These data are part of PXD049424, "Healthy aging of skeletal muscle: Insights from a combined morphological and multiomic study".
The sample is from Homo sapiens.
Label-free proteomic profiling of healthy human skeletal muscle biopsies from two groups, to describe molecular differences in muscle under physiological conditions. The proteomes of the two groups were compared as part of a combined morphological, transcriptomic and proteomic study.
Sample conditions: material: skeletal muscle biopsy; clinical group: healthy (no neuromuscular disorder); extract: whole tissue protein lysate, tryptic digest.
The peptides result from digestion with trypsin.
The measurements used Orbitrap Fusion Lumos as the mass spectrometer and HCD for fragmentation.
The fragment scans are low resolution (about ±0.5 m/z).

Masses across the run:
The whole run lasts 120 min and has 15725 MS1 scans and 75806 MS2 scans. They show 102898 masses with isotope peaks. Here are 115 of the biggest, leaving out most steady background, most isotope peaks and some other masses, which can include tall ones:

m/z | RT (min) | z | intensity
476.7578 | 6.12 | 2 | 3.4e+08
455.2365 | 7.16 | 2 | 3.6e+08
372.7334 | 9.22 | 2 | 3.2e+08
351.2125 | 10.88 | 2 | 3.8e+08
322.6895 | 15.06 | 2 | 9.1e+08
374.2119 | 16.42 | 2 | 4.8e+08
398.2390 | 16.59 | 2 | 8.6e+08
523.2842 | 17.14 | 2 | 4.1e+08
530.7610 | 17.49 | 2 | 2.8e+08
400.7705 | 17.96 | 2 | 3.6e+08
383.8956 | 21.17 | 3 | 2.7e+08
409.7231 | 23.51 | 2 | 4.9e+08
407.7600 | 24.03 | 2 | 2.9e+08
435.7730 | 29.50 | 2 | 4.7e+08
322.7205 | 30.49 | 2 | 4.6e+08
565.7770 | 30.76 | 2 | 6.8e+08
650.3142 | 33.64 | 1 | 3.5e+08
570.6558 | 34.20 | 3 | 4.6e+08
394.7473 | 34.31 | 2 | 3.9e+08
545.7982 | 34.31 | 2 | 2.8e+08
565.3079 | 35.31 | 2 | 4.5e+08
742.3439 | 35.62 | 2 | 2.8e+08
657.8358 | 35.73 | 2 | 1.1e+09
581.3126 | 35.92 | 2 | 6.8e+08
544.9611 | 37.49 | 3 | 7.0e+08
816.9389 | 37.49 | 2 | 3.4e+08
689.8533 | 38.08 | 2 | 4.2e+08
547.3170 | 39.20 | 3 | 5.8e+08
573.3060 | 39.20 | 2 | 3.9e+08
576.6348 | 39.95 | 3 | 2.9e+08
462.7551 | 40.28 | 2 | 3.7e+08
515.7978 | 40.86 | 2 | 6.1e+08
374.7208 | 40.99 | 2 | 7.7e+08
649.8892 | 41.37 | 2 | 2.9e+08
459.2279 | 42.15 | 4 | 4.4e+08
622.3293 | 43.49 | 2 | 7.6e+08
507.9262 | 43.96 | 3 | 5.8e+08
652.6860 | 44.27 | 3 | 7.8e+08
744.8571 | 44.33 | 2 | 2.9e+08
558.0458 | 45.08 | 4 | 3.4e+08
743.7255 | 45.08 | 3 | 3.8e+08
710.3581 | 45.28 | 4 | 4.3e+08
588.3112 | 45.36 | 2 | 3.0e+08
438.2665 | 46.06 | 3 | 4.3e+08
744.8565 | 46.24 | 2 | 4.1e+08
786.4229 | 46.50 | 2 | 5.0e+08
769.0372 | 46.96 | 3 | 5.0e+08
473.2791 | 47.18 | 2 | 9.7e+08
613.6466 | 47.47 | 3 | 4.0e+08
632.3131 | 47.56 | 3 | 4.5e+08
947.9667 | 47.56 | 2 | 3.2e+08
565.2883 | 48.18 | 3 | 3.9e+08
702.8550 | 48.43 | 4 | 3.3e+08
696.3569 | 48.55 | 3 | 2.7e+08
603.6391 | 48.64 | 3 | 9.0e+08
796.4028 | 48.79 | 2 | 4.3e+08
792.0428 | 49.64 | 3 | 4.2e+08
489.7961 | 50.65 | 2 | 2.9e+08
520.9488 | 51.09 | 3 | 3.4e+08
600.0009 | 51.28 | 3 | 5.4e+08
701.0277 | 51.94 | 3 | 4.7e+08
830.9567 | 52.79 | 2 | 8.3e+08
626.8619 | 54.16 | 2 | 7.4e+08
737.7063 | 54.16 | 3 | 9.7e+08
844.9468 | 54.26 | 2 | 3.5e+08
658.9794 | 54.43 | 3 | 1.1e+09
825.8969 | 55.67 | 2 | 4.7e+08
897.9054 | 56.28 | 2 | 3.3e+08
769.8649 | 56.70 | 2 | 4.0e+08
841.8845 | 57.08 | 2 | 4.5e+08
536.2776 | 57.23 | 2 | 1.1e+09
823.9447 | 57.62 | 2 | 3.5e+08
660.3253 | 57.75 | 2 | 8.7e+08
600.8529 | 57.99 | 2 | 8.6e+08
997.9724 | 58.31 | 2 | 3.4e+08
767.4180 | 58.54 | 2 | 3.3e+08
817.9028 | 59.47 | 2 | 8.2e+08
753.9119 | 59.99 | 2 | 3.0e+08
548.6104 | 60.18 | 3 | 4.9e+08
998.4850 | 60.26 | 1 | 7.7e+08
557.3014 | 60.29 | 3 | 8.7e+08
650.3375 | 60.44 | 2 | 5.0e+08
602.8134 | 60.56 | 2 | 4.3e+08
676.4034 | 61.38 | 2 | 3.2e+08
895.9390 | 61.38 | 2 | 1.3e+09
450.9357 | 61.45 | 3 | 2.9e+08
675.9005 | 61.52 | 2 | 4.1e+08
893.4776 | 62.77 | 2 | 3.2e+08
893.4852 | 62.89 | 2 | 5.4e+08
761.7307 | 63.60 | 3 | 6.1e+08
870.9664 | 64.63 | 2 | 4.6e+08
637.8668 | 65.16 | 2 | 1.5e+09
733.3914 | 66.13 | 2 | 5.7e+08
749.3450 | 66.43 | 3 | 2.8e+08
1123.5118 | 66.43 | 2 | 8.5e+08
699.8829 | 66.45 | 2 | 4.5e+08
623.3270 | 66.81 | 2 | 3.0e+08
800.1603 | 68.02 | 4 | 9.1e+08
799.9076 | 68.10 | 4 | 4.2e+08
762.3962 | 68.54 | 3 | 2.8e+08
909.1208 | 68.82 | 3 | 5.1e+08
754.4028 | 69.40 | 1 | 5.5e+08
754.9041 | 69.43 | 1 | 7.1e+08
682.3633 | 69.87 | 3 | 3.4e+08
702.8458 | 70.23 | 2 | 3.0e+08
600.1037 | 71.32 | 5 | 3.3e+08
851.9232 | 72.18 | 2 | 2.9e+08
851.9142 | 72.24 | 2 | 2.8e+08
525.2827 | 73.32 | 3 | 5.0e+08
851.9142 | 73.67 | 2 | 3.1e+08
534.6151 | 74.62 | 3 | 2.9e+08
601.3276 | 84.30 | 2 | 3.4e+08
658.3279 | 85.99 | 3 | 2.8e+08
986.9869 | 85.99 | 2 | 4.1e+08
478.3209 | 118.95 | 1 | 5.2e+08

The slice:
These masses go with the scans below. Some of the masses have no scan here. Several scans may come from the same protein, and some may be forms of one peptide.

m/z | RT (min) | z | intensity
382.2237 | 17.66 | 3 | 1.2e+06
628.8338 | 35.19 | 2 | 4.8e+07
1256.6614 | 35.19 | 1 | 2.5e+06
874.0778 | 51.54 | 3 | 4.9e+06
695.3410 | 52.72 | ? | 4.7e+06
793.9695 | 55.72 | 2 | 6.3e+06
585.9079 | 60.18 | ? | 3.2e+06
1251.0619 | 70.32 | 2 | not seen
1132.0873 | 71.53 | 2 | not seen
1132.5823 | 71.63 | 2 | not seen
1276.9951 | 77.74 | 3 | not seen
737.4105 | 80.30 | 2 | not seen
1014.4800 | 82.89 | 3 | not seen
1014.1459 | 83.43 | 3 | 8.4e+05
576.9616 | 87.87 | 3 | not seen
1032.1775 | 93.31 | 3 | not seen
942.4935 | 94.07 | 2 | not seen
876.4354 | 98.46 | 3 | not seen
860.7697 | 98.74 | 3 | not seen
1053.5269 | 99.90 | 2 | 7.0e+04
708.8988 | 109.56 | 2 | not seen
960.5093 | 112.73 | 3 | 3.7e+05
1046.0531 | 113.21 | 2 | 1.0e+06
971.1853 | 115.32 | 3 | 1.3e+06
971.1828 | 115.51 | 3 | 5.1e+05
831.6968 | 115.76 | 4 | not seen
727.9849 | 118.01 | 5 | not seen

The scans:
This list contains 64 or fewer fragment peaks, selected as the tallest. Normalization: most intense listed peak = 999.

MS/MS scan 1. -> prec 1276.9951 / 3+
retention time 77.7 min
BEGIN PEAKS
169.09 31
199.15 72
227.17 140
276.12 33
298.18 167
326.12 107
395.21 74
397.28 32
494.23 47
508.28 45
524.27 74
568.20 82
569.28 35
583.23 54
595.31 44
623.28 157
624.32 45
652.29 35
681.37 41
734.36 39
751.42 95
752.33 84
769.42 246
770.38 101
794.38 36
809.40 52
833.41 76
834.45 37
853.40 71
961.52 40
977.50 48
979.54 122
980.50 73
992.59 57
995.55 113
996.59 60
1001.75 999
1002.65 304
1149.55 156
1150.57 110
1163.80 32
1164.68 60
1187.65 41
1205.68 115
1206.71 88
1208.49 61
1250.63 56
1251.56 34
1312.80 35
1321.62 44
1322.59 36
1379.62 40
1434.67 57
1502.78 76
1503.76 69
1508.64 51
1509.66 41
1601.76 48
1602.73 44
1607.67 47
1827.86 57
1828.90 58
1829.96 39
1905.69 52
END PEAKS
Call: IIPEKEVSVPIPAEPEVPPAEVEETPEEIIYEEK
Confidence: highly likely
Source protein: Isoform 12 of Titin (TTN, Q8WZ42-12)
Marked peaks: a2 at 199.15 | b2 at 227.17 | y2 at 276.12 | y4 at 568.20 | y4 isotope at 569.28 | y5 at 681.37 | y6 at 794.38 | b7 at 809.40 | b9-H2O at 977.50 | y17-H2O^2 at 992.59 | b9 at 995.55 | b9 isotope at 996.59 | y17^2 at 1001.75 | y9 at 1149.55 | y9 isotope at 1150.57 | b11-H2O at 1187.65 | b11 at 1205.68 | b11 isotope at 1206.71 | y10 at 1250.63 | y10 isotope at 1251.56 | y23^2 at 1312.80 | y11 at 1379.62 | b14 at 1502.78 | b14 isotope at 1503.76 | y12 at 1508.64 | y12 isotope at 1509.66 | y13 at 1607.67 | b17 at 1827.86 | b17 isotope at 1828.90

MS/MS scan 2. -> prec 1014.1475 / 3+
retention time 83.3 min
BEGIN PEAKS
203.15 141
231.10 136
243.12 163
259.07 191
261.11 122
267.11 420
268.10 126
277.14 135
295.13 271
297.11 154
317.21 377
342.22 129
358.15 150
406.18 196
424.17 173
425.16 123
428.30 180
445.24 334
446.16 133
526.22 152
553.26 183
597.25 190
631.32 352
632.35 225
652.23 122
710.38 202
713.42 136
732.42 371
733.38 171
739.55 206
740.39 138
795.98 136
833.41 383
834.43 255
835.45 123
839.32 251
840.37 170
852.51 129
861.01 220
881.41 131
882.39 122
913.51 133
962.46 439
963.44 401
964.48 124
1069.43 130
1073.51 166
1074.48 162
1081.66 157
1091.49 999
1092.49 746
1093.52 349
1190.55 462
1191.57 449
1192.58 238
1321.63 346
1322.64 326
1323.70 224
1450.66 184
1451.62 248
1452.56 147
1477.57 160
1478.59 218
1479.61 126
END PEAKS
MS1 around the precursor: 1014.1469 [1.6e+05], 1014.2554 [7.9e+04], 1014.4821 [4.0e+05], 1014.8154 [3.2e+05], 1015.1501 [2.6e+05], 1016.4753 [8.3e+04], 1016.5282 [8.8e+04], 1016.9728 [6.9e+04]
Call: FFEEVNDPAKNDALEMVEETTWQGLK
Confidence: almost certain
Source protein: Very long-chain specific acyl-CoA dehydrogenase, mitochondrial (ACADVL, P49748)
Marked peaks: y2-NH3 at 243.12 | a2 at 267.11 | b2-H2O at 277.14 | b2 at 295.13 | y3 at 317.21 | b3-H2O at 406.18 | b3 at 424.17 | y4-NH3 at 428.30 | y4 at 445.24 | y4 isotope at 446.16 | b4 at 553.26 | y5 at 631.32 | b5 at 652.23 | y6 at 732.42 | y6 isotope at 733.38 | b13^2 at 739.55 | b14^2 at 795.98 | y7 at 833.41 | y7 isotope at 834.43 | b7 at 881.41 | y8 at 962.46 | y9-H2O at 1073.51 | y9 at 1091.49 | y9 isotope at 1092.49 | y10 at 1190.55 | y11 at 1321.63 | y11 isotope at 1322.64 | y12 at 1450.66 | b13 at 1477.57

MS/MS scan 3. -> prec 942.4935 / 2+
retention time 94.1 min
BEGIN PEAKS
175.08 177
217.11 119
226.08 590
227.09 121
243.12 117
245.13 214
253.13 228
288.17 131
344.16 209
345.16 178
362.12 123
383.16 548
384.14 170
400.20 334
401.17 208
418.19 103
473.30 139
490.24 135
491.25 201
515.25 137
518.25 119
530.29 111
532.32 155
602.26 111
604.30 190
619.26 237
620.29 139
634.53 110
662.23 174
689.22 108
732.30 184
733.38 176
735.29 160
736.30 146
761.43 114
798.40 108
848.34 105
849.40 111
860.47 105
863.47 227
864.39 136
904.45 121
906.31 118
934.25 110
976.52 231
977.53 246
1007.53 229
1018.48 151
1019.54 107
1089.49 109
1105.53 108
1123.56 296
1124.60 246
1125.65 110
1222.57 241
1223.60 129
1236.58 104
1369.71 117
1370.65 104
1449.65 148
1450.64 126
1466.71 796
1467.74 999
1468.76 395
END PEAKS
Call: FNK(fo)PFVFLMIEQNTK
Confidence: about even
Other contenders: (fo)-FNKPFVFLMIEQNTK (less likely)
The peaks do not settle the modification site.
Source protein: Alpha-1-antitrypsin (SERPINA1, P01009)
Marked peaks (best match): b2-NH3 at 245.13 | y3-H2O at 344.16 | y3 at 362.12 | b3-H2O at 400.20 | b3 at 418.19 | y4 at 490.24 | b4 at 515.25 | y5-NH3 at 602.26 | y5 at 619.26 | b5 at 662.23 | y6 at 732.30 | b6 at 761.43 | y7 at 863.47 | y7 isotope at 864.39 | y8 at 976.52 | y9-H2O at 1105.53 | y9 at 1123.56 | y9 isotope at 1124.60 | y10 at 1222.57 | y10 isotope at 1223.60 | y11 at 1369.71 | y11 isotope at 1370.65 | y12-NH3 at 1449.65 | y12-NH3 isotope at 1450.64 | y12 at 1466.71

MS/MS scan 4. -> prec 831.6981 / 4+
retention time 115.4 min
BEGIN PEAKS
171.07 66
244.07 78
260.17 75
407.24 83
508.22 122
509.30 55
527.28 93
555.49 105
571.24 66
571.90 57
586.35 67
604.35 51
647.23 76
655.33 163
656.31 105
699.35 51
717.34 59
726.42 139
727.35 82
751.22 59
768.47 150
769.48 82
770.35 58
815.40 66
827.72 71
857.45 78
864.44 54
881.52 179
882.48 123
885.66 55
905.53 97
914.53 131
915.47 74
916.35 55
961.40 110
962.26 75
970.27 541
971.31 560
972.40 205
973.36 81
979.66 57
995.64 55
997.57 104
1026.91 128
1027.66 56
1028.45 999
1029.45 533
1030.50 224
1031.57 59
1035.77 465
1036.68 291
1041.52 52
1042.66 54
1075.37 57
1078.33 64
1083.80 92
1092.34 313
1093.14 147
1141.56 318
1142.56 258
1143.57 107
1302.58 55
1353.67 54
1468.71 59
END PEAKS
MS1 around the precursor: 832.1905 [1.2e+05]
Call: VADKIQLINNMLDKVNEMIIGGGMAFTFLK
Confidence: almost certain
Source protein: Phosphoglycerate kinase 1 (PGK1, P00558)
Marked peaks: b2 at 171.07 | y2 at 260.17 | y3 at 407.24 | y4 at 508.22 | b5 at 527.28 | b10^2 at 555.49 | y11^2 at 571.24 | y5 or b6 at 655.33 | y6 at 726.42 | y6 isotope at 727.35 | b7 at 768.47 | b7 isotope at 769.48 | y7 at 857.45 | b8 at 881.52 | b8 isotope at 882.48 | b16^2 at 905.53 | y8 at 914.53 | y8 isotope at 915.47 | b17-H2O^2 or b17-NH3^2 at 961.40 | b17^2 at 970.27 | y9 or y26^3 at 971.31 | b9 at 995.64 | b18-H2O^2 or b18-NH3^2 at 1026.91 | y10 at 1028.45 | y10 isotope at 1029.45 | b18^2 at 1035.77 | y19^2 at 1042.66 | b19^2 at 1092.34 | y11 at 1141.56 | y11 isotope at 1142.56 | b12 at 1353.67 | b13 at 1468.71

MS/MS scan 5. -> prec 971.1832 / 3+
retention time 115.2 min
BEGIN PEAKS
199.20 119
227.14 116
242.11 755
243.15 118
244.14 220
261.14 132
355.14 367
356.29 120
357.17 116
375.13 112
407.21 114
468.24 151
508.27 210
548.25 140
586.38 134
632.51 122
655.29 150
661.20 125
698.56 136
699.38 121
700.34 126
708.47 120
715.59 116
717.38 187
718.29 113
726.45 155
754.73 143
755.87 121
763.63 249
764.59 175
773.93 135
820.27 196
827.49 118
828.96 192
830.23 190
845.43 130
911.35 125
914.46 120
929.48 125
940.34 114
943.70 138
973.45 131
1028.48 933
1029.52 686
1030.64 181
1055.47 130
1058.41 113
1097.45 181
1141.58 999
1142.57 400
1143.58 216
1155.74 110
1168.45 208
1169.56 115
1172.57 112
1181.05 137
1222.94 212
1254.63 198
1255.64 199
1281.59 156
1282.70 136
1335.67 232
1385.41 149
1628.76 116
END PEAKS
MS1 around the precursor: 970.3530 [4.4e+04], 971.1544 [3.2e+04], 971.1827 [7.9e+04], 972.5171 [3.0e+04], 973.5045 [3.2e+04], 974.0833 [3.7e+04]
Call: IQLINNMLDKVNEMIIGGGMAFTFLK picked at isotope +1
Confidence: highly likely
Source protein: Phosphoglycerate kinase 1 (PGK1, P00558)
Marked peaks: b2 at 242.11 | b3 at 355.14 | b3 isotope at 356.29 | y3 at 407.21 | b4 at 468.24 | y4 at 508.27 | y5 at 655.29 | y6 at 726.45 | b13^2 at 763.63 | b7 at 827.49 | b14^2 at 828.96 | y8 at 914.46 | y10 at 1028.48 | y10 isotope at 1029.52 | b9 at 1055.47 | y11 at 1141.58 | y11 isotope at 1142.57 | y12 at 1254.63 | y24^2 at 1335.67 | y15 at 1628.76

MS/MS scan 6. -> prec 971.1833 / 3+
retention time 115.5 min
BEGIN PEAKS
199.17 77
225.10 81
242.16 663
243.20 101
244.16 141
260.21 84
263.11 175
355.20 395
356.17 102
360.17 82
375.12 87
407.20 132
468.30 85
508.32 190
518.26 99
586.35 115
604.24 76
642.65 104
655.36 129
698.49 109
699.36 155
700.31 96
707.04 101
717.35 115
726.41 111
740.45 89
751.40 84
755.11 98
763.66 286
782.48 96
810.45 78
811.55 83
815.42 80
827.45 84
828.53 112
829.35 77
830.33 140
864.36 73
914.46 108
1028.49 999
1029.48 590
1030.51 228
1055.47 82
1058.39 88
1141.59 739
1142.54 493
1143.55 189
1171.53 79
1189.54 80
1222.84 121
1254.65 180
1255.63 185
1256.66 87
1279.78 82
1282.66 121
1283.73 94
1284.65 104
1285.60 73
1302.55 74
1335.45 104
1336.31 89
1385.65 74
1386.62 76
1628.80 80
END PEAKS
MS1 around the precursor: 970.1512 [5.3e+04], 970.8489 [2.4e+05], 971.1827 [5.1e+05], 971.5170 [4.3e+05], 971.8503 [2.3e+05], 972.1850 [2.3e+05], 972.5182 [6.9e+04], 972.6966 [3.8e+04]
Call: IQLINNMLDKVNEMIIGGGMAFTFLK picked at isotope +1
Confidence: about even
Other contenders: IQLIN(deam)NMLDKVNEMIIGGGMAFTFLK (less likely); IQLINN(deam)MLDKVNEMIIGGGMAFTFLK (less likely); IQLINNMLDKVN(deam)EMIIGGGMAFTFLK (less likely)
Source protein: Phosphoglycerate kinase 1 (PGK1, P00558)
Marked peaks (best match): b2-NH3 at 225.10 | b2 at 242.16 | y2 at 260.21 | b3 at 355.20 | b3 isotope at 356.17 | y3 at 407.20 | b4 at 468.30 | y4 at 508.32 | y5 at 655.36 | b12^2 at 699.36 | y6 at 726.41 | b13^2 at 763.66 | b7-NH3 at 810.45 | b7 at 827.45 | y16^2 at 864.36 | y8 at 914.46 | y10 at 1028.49 | y10 isotope at 1029.48 | b9 at 1055.47 | y11 at 1141.59 | y11 isotope at 1142.54 | y12 at 1254.65 | b11 at 1282.66 | b11 isotope at 1283.73 | y24^2 at 1335.45 | y13 at 1385.65 | y13 isotope at 1386.62 | y15 at 1628.80

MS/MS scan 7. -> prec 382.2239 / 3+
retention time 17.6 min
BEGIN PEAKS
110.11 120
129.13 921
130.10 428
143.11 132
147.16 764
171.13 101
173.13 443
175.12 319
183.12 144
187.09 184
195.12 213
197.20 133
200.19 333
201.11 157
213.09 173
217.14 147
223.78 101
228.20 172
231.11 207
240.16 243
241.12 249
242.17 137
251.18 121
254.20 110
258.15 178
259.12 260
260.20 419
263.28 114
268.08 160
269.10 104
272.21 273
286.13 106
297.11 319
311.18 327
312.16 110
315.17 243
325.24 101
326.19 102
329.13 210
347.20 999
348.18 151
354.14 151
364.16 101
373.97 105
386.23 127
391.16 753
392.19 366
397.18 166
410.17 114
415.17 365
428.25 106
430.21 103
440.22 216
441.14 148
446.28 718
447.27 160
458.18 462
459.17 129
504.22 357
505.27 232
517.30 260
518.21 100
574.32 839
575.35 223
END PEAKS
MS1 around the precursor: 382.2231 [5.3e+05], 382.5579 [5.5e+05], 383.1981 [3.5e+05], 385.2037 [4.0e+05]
Call: AKEEIGAVSIK
Confidence: almost certain
Source protein: Triadin (TRDN, Q13061)
Marked peaks: y1-H2O at 129.13 | y1 at 147.16 | b2-NH3 at 183.12 | b2 at 200.19 | y5^2 at 259.12 | y2 at 260.20 | b5^2 at 286.13 | b3-H2O at 311.18 | b3 at 329.13 | y3 at 347.20 | y4-H2O at 428.25 | b4-H2O at 440.22 | y4 at 446.28 | y4 isotope at 447.27 | b4 at 458.18 | b4 isotope at 459.17 | y5 at 517.30 | y5 isotope at 518.21 | y6 at 574.32 | y6 isotope at 575.35

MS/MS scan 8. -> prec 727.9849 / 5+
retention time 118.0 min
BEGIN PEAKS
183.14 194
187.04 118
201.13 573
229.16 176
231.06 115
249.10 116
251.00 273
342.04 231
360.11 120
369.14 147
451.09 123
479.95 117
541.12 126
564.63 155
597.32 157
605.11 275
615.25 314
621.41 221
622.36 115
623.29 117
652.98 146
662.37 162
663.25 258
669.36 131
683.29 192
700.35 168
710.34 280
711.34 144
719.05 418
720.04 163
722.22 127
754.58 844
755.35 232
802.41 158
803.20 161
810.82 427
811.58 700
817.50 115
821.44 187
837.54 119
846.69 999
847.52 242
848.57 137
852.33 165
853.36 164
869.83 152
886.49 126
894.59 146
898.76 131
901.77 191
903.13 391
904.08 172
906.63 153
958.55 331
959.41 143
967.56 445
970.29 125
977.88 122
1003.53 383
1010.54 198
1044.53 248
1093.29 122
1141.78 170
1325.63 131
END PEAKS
Call: EVMFTEEDVKFYLAELALALDHLHSLGIIYR
Confidence: almost certain
Source protein: Ribosomal protein S6 kinase alpha-2 (RPS6KA2, Q15349) (or a close relative)
Marked peaks: a2 at 201.13 | b2 at 229.16 | b3 at 360.11 | y3 at 451.09 | y8^2 at 479.95 | b10^2 or y10^2 at 605.11 | y5 at 621.41 | y5 isotope at 622.36 | y11^2 at 662.37 | y18^3 or b11-H2O^2 at 669.36 | y12^2 at 719.05 | y13^2 at 754.58 | y7 at 821.44 | y15^2 at 846.69 | y16^2 at 903.13 | y8 at 958.55 | y8 isotope at 959.41 | y17^2 at 967.56 | y18^2 at 1003.53 | y26^3 at 1010.54

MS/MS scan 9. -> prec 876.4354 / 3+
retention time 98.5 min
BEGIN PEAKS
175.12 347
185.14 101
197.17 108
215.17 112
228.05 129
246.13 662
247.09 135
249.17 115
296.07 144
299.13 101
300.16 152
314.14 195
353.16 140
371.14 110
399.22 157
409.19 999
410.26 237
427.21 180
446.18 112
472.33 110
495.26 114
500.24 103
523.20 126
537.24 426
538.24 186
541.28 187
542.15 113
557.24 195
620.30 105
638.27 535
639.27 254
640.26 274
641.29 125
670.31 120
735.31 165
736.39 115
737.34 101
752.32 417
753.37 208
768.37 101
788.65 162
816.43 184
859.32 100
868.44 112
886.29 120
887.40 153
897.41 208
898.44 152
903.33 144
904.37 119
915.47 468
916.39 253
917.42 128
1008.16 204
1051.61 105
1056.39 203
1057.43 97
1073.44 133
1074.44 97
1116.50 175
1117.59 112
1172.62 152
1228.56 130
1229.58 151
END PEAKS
Call: ELGAFGLQVPSELGGVGLC(triox)NTQYAR
Confidence: highly likely
Source protein: Very long-chain specific acyl-CoA dehydrogenase, mitochondrial (ACADVL, P49748)
Marked peaks: y1 at 175.12 | a2 at 215.17 | y2 at 246.13 | b3 at 300.16 | b4-H2O at 353.16 | b4 at 371.14 | y3 at 409.19 | y3 isotope at 410.26 | b5-H2O at 500.24 | y4 at 537.24 | y4 isotope at 538.24 | b6-H2O at 557.24 | y5-H2O at 620.30 | y5 at 638.27 | y5 isotope at 639.27 | b7-H2O at 670.31 | y6-NH3 at 735.31 | y6 at 752.32 | y6 isotope at 753.37 | b8 at 816.43 | y7-NH3 at 886.29 | b9-H2O or y17-H2O^2 at 897.41 | y7 at 903.33 | b9 at 915.47 | b9 isotope at 916.39 | y9-NH3 at 1056.39 | y9-NH3 isotope at 1057.43 | y9 at 1073.44 | y9 isotope at 1074.44 | y10 at 1172.62 | b12 at 1228.56 | y11 at 1229.58

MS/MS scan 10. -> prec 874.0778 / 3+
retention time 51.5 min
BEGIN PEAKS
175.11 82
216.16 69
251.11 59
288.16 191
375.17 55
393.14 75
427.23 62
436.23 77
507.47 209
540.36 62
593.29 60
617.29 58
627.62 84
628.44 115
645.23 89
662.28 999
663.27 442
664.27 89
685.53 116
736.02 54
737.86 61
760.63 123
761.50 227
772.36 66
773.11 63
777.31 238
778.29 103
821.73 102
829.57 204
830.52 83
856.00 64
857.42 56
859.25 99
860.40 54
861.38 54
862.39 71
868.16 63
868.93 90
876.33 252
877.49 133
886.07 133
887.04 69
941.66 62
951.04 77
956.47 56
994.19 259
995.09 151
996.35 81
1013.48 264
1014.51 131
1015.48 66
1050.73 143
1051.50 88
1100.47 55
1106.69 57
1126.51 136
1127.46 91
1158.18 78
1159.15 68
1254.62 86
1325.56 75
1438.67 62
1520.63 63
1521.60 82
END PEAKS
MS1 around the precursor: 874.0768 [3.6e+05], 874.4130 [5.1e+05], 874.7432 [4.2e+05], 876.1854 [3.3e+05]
Call: GTFSQLSELHC(triox)DKLHVDPENFR
Confidence: highly likely
Source protein: Hemoglobin subunit delta (HBD, P02042) (or a close relative)
Marked peaks: y1 at 175.11 | b3-H2O at 288.16 | b4-H2O at 375.17 | b4 at 393.14 | y3 at 436.23 | y8^2 or y12^3 at 507.47 | y5-NH3 at 645.23 | y5 at 662.28 | y5 isotope at 663.27 | y11^2 at 685.53 | y12^2 at 760.63 | y19^3 at 772.36 | y6 at 777.31 | y6 isotope at 778.29 | y20^3 at 821.73 | y13^2 at 829.57 | precursor-H2O^3 at 868.16 | y7 at 876.33 | y7 isotope at 877.49 | y14^2 at 886.07 | y16^2 at 994.19 | y8-NH3 at 996.35 | y8 at 1013.48 | y8 isotope at 1014.51 | y17^2 at 1050.73 | b10 at 1100.47 | y9 at 1126.51 | y9 isotope at 1127.46 | y19^2 at 1158.18 | y10 at 1254.62 | y12 at 1520.63

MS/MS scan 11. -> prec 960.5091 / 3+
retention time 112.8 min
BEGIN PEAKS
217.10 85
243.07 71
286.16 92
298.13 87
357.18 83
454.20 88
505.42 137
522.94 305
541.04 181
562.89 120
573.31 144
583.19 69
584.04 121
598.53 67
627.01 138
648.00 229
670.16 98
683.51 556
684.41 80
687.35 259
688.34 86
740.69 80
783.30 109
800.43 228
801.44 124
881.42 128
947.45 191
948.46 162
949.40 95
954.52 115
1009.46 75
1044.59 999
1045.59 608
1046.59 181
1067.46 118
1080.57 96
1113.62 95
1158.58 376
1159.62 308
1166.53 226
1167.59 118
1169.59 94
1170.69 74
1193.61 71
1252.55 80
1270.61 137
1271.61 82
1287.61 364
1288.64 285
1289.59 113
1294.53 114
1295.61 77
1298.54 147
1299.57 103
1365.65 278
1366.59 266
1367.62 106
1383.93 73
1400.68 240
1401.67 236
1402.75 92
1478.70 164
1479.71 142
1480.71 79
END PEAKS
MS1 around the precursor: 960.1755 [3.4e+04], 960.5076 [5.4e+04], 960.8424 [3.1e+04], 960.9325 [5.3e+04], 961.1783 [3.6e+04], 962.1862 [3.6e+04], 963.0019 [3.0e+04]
Call: LGDPAEYAHLVQAIIENPFLNGEVIR picked at isotope +1
Confidence: more likely than not
Other contenders: LGDPAEYAHLVQAIIENPFLN(deam)GEVIR (less likely)
Source protein: 3-hydroxyacyl-CoA dehydrogenase type-2 (HSD17B10, Q99714)
Marked peaks (best match): b3 at 286.16 | b5 at 454.20 | y9^2 at 522.94 | y5 at 573.31 | b6 at 583.19 | b11^2 at 584.04 | b12^2 at 648.00 | b13^2 at 683.51 | y6 at 687.35 | y6 isotope at 688.34 | y7 at 800.43 | y7 isotope at 801.44 | y8 at 947.45 | y9 at 1044.59 | y9 isotope at 1045.59 | b10 at 1067.46 | y10 at 1158.58 | y10 isotope at 1159.62 | b11 at 1166.53 | b11 isotope at 1167.59 | y11-NH3 at 1270.61 | y11-NH3 isotope at 1271.61 | y11 at 1287.61 | y11 isotope at 1288.64 | b12 at 1294.53 | b12 isotope at 1295.61 | b13 at 1365.65 | b13 isotope at 1366.59 | y12 at 1400.68 | y12 isotope at 1401.67 | b14 at 1478.70 | b14 isotope at 1479.71

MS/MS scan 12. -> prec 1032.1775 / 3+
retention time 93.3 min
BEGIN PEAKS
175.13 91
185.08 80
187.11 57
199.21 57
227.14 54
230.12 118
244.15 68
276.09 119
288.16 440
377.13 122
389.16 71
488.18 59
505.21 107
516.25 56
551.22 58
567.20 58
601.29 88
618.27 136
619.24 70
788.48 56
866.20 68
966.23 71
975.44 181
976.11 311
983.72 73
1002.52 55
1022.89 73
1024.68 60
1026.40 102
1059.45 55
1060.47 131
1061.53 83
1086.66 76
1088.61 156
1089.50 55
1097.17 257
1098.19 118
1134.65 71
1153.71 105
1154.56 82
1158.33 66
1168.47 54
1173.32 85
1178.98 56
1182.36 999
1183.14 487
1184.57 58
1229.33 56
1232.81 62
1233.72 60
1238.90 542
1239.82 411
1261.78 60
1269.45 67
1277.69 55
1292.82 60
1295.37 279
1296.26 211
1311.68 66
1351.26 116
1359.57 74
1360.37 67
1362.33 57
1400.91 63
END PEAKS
Call: NDFQLIGIQ(deam)DGYLSLLQDSGEVREDLR
Confidence: less likely
Other contenders: NDFQLIGIQDGYLSLLQDSGEVREDLR picked at isotope +1 (less likely); NDFQLIGIQDGYLSLLQ(deam)DSGEVREDLR (less likely)
Source protein: Eukaryotic translation initiation factor 5A-1 (EIF5A, P63241), if the peptide is right
Marked peaks (best match): y1 at 175.13 | b2 at 230.12 | y2 at 288.16 | b3 at 377.13 | b4-NH3 at 488.18 | b4 at 505.21 | b5-NH3 at 601.29 | b5 at 618.27 | b5 isotope at 619.24 | b7 at 788.48 | y17^2 at 975.44 | a9 at 1002.52 | precursor-H2O^3 at 1026.40 | y9 at 1060.47 | y19-H2O^2 at 1088.61 | y21^2 at 1182.36 | b11-H2O at 1184.57 | y22^2 at 1238.90

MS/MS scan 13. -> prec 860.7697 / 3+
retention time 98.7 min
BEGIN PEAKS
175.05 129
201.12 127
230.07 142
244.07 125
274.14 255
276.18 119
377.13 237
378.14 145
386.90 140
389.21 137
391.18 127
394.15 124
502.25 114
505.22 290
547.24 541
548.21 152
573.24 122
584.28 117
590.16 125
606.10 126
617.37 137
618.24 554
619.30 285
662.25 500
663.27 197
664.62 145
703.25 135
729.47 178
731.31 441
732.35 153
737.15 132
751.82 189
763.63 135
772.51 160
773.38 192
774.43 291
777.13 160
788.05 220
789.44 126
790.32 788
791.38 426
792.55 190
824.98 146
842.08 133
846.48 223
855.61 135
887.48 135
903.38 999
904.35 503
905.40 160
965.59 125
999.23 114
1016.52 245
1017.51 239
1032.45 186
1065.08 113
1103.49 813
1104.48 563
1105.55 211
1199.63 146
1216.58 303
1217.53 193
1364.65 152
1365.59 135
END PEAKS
Call: NDFQLIGIQDGYLSLLQDSGEVR
Confidence: almost certain
Source protein: Eukaryotic translation initiation factor 5A-1 (EIF5A, P63241)
Marked peaks: y1 at 175.05 | b2 at 230.07 | y2 at 274.14 | b3 at 377.13 | b4 at 505.22 | y5 at 547.24 | y5 isotope at 548.21 | b5 at 618.24 | b5 isotope at 619.30 | y6 at 662.25 | y6 isotope at 663.27 | b6 at 731.31 | b6 isotope at 732.35 | y7 at 790.32 | y7 isotope at 791.38 | y8 at 903.38 | y8 isotope at 904.35 | y9 at 1016.52 | y10 at 1103.49 | y10 isotope at 1104.48 | y11 at 1216.58 | y11 isotope at 1217.53 | b12 at 1364.65 | b12 isotope at 1365.59

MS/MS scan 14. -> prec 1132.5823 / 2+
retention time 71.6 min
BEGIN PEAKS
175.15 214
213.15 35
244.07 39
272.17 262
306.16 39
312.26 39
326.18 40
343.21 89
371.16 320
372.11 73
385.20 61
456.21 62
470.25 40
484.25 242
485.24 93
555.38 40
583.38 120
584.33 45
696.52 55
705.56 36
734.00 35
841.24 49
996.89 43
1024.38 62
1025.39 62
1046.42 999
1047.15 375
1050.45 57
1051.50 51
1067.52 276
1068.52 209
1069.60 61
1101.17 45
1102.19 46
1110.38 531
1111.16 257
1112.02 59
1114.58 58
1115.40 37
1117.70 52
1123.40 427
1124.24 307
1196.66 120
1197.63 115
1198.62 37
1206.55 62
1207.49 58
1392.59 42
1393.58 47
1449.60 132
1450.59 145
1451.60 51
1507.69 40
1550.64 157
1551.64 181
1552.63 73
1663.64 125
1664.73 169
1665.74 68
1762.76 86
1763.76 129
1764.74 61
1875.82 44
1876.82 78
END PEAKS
Call: GDVVIVLTGWRPGSGFTN(deam)TMR
Confidence: about even
Other contenders: GDVVIVLTGWRPGSGFTNTMR picked at isotope +1 (less likely)
Source protein: Pyruvate kinase PKM (PKM, P14618), if the peptide is right
Marked peaks (best match): y1 at 175.15 | a3 at 244.07 | b3 at 272.17 | y2 at 306.16 | a4 at 343.21 | b4 at 371.16 | b4 isotope at 372.11 | a5 at 456.21 | b5 at 484.25 | b5 isotope at 485.24 | a6 at 555.38 | b6 at 583.38 | b6 isotope at 584.33 | b7 at 696.52 | y19^2 at 1046.42 | y10-H2O at 1050.45 | y10 at 1068.52 | y10 isotope at 1069.60 | precursor-H2O^2 at 1123.40 | b11 at 1196.66 | y11-H2O at 1206.55 | y12-H2O at 1392.59 | y12-NH3 at 1393.58 | y13-H2O at 1449.60 | y13-NH3 at 1450.59 | y13-NH3 isotope at 1451.60 | y14-H2O at 1550.64 | y14-NH3 at 1551.64 | y14-NH3 isotope at 1552.63 | y15-NH3 at 1664.73 | y15-NH3 isotope at 1665.74

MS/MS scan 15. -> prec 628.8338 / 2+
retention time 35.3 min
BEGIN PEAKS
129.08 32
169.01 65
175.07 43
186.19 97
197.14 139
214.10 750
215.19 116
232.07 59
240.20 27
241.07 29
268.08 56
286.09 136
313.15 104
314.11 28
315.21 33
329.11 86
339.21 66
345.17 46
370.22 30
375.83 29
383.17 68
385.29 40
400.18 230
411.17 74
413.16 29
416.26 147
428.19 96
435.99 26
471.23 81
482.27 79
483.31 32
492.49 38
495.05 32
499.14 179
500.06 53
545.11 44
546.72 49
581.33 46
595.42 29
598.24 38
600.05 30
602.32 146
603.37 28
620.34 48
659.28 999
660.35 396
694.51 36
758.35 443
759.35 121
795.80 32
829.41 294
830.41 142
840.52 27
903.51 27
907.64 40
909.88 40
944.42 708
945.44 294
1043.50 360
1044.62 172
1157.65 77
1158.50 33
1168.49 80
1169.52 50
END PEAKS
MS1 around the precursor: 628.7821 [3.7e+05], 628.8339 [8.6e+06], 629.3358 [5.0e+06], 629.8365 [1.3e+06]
Call: VNVDAVGGEALGR
Confidence: almost certain
Source protein: Hemoglobin subunit delta (HBD, P02042) (or a close relative)
Marked peaks: y1 at 175.07 | a2 at 186.19 | b2-NH3 at 197.14 | b2 at 214.10 | y2 at 232.07 | b3 at 313.15 | y3 at 345.17 | a4 at 400.18 | b4-NH3 at 411.17 | y4 at 416.26 | b4 at 428.19 | a5 at 471.23 | b5-NH3 at 482.27 | b5-NH3 isotope at 483.31 | b5 at 499.14 | b5 isotope at 500.06 | b6-NH3 at 581.33 | b6 at 598.24 | y6 at 602.32 | y6 isotope at 603.37 | y7 at 659.28 | y7 isotope at 660.35 | y8 at 758.35 | y8 isotope at 759.35 | y9 at 829.41 | y9 isotope at 830.41 | y10 at 944.42 | y10 isotope at 945.44 | y11 at 1043.50 | y11 isotope at 1044.62 | y12 at 1157.65 | y12 isotope at 1158.50

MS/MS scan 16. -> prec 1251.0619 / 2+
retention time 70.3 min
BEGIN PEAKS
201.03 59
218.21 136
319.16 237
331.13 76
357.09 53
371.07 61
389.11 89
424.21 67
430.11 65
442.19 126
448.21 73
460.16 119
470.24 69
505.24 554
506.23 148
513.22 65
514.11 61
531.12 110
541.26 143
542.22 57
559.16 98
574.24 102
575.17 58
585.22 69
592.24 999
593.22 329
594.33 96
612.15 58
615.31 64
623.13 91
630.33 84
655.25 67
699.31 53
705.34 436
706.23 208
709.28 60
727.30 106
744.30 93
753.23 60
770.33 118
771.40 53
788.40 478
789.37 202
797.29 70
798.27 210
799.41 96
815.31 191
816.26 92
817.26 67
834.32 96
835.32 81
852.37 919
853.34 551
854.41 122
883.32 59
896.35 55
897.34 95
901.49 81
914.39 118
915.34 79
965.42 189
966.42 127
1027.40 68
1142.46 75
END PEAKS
Call: AEGSDVANAVLDGADC(triox)IM(ox)LSGETAK
Confidence: highly likely
Source protein: Pyruvate kinase PKM (PKM, P14618)
Marked peaks: b2 at 201.03 | y2 at 218.21 | y3 at 319.16 | y4-H2O at 430.11 | b5-H2O at 442.19 | y4 at 448.21 | b5 at 460.16 | y5 at 505.24 | y5 isotope at 506.23 | a6 at 531.12 | b6-H2O at 541.26 | b6-H2O isotope at 542.22 | b6 at 559.16 | y6-H2O at 574.24 | y6 at 592.24 | y6 isotope at 593.22 | b7-H2O at 612.15 | b7 at 630.33 | y7 at 705.34 | y7 isotope at 706.23 | b8-NH3 at 727.30 | b8 at 744.30 | b9-H2O at 797.29 | b9-NH3 at 798.27 | b9-NH3 isotope at 799.41 | b9 at 815.31 | b9 isotope at 816.26 | y8-H2O at 834.32 | y8 at 852.37 | y8 isotope at 853.34 | b10-H2O at 896.35 | b10-NH3 at 897.34 | b10 at 914.39 | b10 isotope at 915.34 | y9 at 965.42 | y9 isotope at 966.42 | b11 at 1027.40 | b12 at 1142.46

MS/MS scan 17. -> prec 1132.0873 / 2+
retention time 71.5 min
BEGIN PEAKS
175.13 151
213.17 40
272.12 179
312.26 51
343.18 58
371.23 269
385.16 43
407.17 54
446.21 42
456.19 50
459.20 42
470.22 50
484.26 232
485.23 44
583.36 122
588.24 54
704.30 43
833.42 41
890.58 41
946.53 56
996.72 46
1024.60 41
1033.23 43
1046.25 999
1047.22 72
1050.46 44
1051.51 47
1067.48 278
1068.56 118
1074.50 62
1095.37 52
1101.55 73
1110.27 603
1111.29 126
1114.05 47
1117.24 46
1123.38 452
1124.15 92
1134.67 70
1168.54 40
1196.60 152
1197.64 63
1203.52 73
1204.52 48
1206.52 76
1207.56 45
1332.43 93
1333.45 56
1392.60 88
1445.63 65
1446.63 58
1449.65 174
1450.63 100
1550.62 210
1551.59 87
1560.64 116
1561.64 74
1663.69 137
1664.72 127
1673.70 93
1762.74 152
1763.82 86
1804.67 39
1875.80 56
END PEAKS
Call: GDVVIVLTGWRPGSGFTNTMR
Confidence: highly likely
Source protein: Pyruvate kinase PKM (PKM, P14618)
Marked peaks: y1 at 175.13 | b3 at 272.12 | a4 at 343.18 | b4 at 371.23 | y3 at 407.17 | a5 at 456.19 | b5 at 484.26 | b5 isotope at 485.23 | b6 at 583.36 | y16^2 at 890.58 | y18^2 at 996.72 | y19^2 at 1046.25 | y10-NH3 at 1050.46 | y10 at 1067.48 | y10 isotope at 1068.56 | precursor-H2O^2 at 1123.38 | b11 at 1196.60 | b11 isotope at 1197.64 | y11-NH3 at 1206.52 | y11-NH3 isotope at 1207.56 | y12-NH3 at 1392.60 | y13-NH3 at 1449.65 | y13-NH3 isotope at 1450.63 | y14-NH3 at 1550.62 | y14-NH3 isotope at 1551.59

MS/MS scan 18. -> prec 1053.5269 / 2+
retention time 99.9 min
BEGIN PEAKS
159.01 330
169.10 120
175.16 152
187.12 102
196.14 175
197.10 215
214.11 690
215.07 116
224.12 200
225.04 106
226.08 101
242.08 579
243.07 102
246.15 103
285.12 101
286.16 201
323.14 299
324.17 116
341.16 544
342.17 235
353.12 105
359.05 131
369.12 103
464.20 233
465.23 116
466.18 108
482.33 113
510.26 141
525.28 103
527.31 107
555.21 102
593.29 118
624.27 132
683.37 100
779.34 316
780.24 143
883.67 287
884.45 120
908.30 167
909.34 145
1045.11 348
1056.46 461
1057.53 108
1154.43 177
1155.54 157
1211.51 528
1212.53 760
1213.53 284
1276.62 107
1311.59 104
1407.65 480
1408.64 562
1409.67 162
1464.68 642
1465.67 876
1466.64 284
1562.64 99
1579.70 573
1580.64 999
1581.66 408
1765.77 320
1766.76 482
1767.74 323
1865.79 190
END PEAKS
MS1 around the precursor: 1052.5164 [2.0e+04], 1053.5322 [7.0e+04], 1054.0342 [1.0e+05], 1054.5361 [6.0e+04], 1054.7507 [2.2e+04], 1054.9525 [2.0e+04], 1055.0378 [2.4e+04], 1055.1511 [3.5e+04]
Call: QIVWN(deam)GPVGVFEWEAFAR
Confidence: more likely than not
Source protein: Phosphoglycerate kinase 1 (PGK1, P00558), if the peptide is right
Marked peaks: immonium W at 159.01 | y1 at 175.16 | a2 at 214.11 | b2-H2O at 224.12 | b2 at 242.08 | y2 at 246.15 | b3-H2O at 323.14 | b3 at 341.16 | y4 at 464.20 | b4-NH3 at 510.26 | b4 at 527.31 | y5 at 593.29 | b5-H2O at 624.27 | y6 at 779.34 | y6 isotope at 780.24 | y15^2 at 883.67 | y7 at 908.30 | y9 at 1154.43 | y9 isotope at 1155.54 | y10 at 1211.51 | y12 at 1407.65 | y13 at 1464.68 | y14-NH3 at 1562.64 | y14 at 1579.70 | y15 at 1765.77

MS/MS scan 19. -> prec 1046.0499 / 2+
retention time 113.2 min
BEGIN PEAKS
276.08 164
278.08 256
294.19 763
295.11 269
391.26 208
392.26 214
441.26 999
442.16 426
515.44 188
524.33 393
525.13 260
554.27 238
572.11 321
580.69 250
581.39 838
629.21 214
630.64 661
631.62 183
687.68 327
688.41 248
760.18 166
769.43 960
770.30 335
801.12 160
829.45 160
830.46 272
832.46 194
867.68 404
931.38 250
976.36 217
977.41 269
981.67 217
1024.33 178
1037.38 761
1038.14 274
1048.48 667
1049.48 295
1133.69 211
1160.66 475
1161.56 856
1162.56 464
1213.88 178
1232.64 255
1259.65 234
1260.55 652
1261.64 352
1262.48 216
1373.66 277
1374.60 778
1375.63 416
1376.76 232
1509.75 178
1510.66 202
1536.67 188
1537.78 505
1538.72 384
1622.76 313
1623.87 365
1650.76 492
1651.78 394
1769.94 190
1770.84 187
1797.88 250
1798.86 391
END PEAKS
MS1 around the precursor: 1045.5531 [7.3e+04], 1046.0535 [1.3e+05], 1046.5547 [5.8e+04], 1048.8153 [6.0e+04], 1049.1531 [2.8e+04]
Call: ELDRDTVFALVN(deam)YIFFK
Confidence: highly likely
Source protein: Alpha-1-antitrypsin (SERPINA1, P01009)
Marked peaks: y2-H2O at 276.08 | y2 at 294.19 | y3 at 441.26 | b9^2 at 524.33 | y4 at 554.27 | b5 at 629.21 | b13^2 at 769.43 | b7 at 829.45 | y6 at 832.46 | y14^2 at 867.68 | y7 at 931.38 | b8 at 976.36 | y16^2 at 981.67 | precursor-H2O^2 at 1037.38 | b10 at 1160.66 | b11 at 1259.65 | b12 at 1374.60 | b12 isotope at 1375.63 | a13 at 1509.75 | b13 at 1537.78 | b13 isotope at 1538.72 | b14 at 1650.76 | b14 isotope at 1651.78 | a15 at 1769.94 | b15 at 1797.88

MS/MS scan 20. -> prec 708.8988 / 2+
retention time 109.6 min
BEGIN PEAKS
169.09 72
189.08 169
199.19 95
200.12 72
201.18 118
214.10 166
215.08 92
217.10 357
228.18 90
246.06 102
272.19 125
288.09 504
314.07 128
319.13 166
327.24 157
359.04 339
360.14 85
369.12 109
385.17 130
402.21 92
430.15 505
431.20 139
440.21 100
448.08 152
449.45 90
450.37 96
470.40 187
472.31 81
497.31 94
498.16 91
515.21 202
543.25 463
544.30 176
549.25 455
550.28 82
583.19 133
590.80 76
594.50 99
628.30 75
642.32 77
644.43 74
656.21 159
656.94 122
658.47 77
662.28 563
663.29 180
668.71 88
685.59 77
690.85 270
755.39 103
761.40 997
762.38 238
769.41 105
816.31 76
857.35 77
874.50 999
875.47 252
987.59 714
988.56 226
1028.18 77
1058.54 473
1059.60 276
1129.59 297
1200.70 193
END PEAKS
Call: CLAAALIVLTESGR
Confidence: almost certain
Source protein: a variant or close relative of Pyruvate kinase PKM (PKM, P14618)
Marked peaks: a2 at 189.08 | y2-H2O at 214.10 | b2 at 217.10 | b3 at 288.09 | y3 at 319.13 | b4 at 359.04 | b4 isotope at 360.14 | a5 at 402.21 | b5 at 430.15 | b5 isotope at 431.20 | y4 at 448.08 | a6 at 515.21 | b6 at 543.25 | b6 isotope at 544.30 | y5 at 549.25 | y5 isotope at 550.28 | a7 at 628.30 | y6-H2O at 644.43 | b7 at 656.21 | y6 at 662.28 | y6 isotope at 663.29 | b8 at 755.39 | y7 at 761.40 | y7 isotope at 762.38 | y8-NH3 at 857.35 | y8 at 874.50 | y8 isotope at 875.47 | y9 at 987.59 | y9 isotope at 988.56 | y10 at 1058.54 | y10 isotope at 1059.60 | y11 at 1129.59 | y12 at 1200.70

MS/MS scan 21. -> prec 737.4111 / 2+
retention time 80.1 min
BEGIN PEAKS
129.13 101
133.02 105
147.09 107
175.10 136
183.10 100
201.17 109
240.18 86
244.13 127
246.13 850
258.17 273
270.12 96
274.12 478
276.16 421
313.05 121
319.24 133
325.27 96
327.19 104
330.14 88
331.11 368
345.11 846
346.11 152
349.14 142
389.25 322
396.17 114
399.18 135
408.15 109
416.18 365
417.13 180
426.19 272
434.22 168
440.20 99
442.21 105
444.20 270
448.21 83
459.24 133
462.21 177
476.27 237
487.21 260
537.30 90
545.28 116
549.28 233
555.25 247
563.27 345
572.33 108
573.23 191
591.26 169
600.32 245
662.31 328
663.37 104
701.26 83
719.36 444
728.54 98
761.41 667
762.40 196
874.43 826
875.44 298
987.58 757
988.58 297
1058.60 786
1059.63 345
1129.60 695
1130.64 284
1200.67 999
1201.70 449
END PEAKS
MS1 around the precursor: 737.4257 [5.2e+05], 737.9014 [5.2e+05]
Compared with scan 20, the neutral mass is about 57.02 Da heavier. The peaks in common include that scan's y5, y6, y7, y8, y9, y10, y11 and y12. Shifted by that mass: scan 20's b2 to 274.12, b3 to 345.11, b4 to 416.18, b5 to 487.21, b6 to 600.32.
Call: C(cam)LAAALIVLTESGR
Confidence: almost certain
Source protein: a variant or close relative of Pyruvate kinase PKM (PKM, P14618)
Marked peaks: a1 at 133.02 | y1 at 175.10 | a2 at 246.13 | b2 at 274.12 | y3 at 319.24 | b3-H2O at 327.19 | b3 at 345.11 | b4 at 416.18 | y4 at 448.21 | a5 at 459.24 | b5 at 487.21 | y5 at 549.28 | a6 at 572.33 | b6 at 600.32 | y6 at 662.31 | y6 isotope at 663.37 | precursor-H2O^2 at 728.54 | y7 at 761.41 | y7 isotope at 762.40 | y8 at 874.43 | y8 isotope at 875.44 | y9 at 987.58 | y9 isotope at 988.58 | y10 at 1058.60 | y10 isotope at 1059.63 | y11 at 1129.60 | y11 isotope at 1130.64 | y12 at 1200.67 | y12 isotope at 1201.70

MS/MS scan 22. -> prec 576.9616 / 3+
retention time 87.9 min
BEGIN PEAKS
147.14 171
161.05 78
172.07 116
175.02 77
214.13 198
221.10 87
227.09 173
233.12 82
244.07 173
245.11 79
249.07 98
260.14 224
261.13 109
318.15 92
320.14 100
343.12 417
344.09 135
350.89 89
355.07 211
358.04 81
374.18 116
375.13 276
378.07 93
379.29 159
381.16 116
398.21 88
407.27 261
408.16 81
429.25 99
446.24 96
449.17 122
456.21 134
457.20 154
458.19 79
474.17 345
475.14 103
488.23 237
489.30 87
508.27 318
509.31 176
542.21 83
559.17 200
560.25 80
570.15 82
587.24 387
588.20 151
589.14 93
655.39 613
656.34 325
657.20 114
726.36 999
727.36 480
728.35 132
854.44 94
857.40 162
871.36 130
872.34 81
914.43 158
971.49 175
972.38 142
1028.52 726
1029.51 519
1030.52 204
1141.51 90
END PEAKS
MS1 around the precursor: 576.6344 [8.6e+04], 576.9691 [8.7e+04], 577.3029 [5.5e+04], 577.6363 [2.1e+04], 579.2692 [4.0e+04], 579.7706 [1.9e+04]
Call: unknown

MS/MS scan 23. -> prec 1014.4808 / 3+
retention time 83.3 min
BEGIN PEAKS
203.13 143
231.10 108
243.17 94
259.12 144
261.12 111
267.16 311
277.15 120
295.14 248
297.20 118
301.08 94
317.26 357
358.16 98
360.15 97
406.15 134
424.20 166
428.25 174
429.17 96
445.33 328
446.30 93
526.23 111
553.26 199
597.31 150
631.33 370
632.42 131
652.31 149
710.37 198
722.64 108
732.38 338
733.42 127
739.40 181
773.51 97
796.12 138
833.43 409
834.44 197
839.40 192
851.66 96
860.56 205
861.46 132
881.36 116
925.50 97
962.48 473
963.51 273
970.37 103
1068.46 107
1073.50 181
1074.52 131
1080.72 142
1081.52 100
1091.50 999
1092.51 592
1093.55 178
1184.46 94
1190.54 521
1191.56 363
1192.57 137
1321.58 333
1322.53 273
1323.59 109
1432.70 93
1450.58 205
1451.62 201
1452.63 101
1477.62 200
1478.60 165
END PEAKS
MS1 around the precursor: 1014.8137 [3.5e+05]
Call: FFEEVNDPAKNDALEMVEETTWQGLK picked at isotope +1
Confidence: highly likely
Source protein: Very long-chain specific acyl-CoA dehydrogenase, mitochondrial (ACADVL, P49748)
Marked peaks: y2-NH3 at 243.17 | a2 at 267.16 | b2-H2O at 277.15 | b2 at 295.14 | y3 at 317.26 | b3-H2O at 406.15 | b3 at 424.20 | y4-NH3 at 428.25 | y4 at 445.33 | y4 isotope at 446.30 | b4 at 553.26 | y5 at 631.33 | y5 isotope at 632.42 | b5 at 652.31 | y6 at 732.38 | y6 isotope at 733.42 | b13^2 at 739.40 | y13-H2O^2 at 773.51 | b14^2 at 796.12 | y7 at 833.43 | y7 isotope at 834.44 | b15^2 at 860.56 | b7 at 881.36 | y8 at 962.48 | y8 isotope at 963.51 | y9-H2O at 1073.50 | y19^2 at 1080.72 | y9 at 1091.50 | y9 isotope at 1092.51 | y10 at 1190.54 | y10 isotope at 1191.56 | y11 at 1321.58 | y11 isotope at 1322.53 | y12-H2O at 1432.70 | y12 at 1450.58 | y12 isotope at 1451.62 | b13 at 1477.62 | b13 isotope at 1478.60

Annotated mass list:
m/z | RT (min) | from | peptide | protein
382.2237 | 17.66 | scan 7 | AKEEIGAVSIK | TRDN
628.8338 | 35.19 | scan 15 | VNVDAVGGEALGR | HBD (or a close relative)
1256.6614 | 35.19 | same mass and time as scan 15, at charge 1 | VNVDAVGGEALGR | HBD (or a close relative)
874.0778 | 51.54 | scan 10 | GTFSQLSELHC(triox)DKLHVDPENFR | HBD (or a close relative)
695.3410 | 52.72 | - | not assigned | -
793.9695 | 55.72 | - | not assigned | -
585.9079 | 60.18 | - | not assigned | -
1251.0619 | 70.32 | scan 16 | AEGSDVANAVLDGADC(triox)IM(ox)LSGETAK | PKM
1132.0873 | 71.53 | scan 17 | GDVVIVLTGWRPGSGFTNTMR | PKM
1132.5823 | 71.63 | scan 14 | GDVVIVLTGWRPGSGFTN(deam)TMR (uncertain) | PKM, if the peptide is right
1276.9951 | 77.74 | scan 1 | IIPEKEVSVPIPAEPEVPPAEVEETPEEIIYEEK | TTN
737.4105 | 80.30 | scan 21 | C(cam)LAAALIVLTESGR | a variant or close relative of PKM
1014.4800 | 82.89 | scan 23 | FFEEVNDPAKNDALEMVEETTWQGLK picked at isotope +1 | ACADVL
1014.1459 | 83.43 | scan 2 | FFEEVNDPAKNDALEMVEETTWQGLK | ACADVL
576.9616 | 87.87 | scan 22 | not assigned | -
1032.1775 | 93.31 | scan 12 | NDFQLIGIQ(deam)DGYLSLLQDSGEVREDLR (only a guess) | EIF5A, if the peptide is right
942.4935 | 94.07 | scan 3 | FNK(fo)PFVFLMIEQNTK (site uncertain) | SERPINA1
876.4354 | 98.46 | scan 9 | ELGAFGLQVPSELGGVGLC(triox)NTQYAR | ACADVL
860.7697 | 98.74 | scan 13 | NDFQLIGIQDGYLSLLQDSGEVR | EIF5A
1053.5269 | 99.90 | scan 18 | QIVWN(deam)GPVGVFEWEAFAR (uncertain) | PGK1, if the peptide is right
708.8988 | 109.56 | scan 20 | CLAAALIVLTESGR | a variant or close relative of PKM
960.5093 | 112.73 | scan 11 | LGDPAEYAHLVQAIIENPFLNGEVIR picked at isotope +1 (modification uncertain) | HSD17B10
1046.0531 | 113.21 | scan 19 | ELDRDTVFALVN(deam)YIFFK | SERPINA1
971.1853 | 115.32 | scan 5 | IQLINNMLDKVNEMIIGGGMAFTFLK picked at isotope +1 | PGK1
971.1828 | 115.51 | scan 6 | IQLINNMLDKVNEMIIGGGMAFTFLK picked at isotope +1 (modification uncertain) | PGK1
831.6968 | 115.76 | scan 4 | VADKIQLINNMLDKVNEMIIGGGMAFTFLK | PGK1
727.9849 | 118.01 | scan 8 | EVMFTEEDVKFYLAELALALDHLHSLGIIYR | RPS6KA2 (or a close relative)

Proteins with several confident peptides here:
- Scans 2, 9 and 23: 2 peptides of Very long-chain specific acyl-CoA dehydrogenase, mitochondrial (ACADVL, P49748). These scans cover residues 112-162 of its 655 residues.
- Scans 3 and 19: 2 peptides of Alpha-1-antitrypsin (SERPINA1, P01009). These scans cover residues 199-215 and 390-404 of its 418 residues.
- Scans 4, 5 and 6: 2 peptides of Phosphoglycerate kinase 1 (PGK1, P00558). These scans cover residues 217-246 of its 417 residues. Scan 18 may belong here too.
- Scans 10 and 15: 2 peptides of Hemoglobin subunit delta (HBD, P02042). These scans cover residues 19-31 and 84-105 of its 147 residues.
- Scans 16, 17, 20 and 21: 3 peptides of Pyruvate kinase PKM (PKM, P14618) or of its close relatives. Scan 14 may belong here too.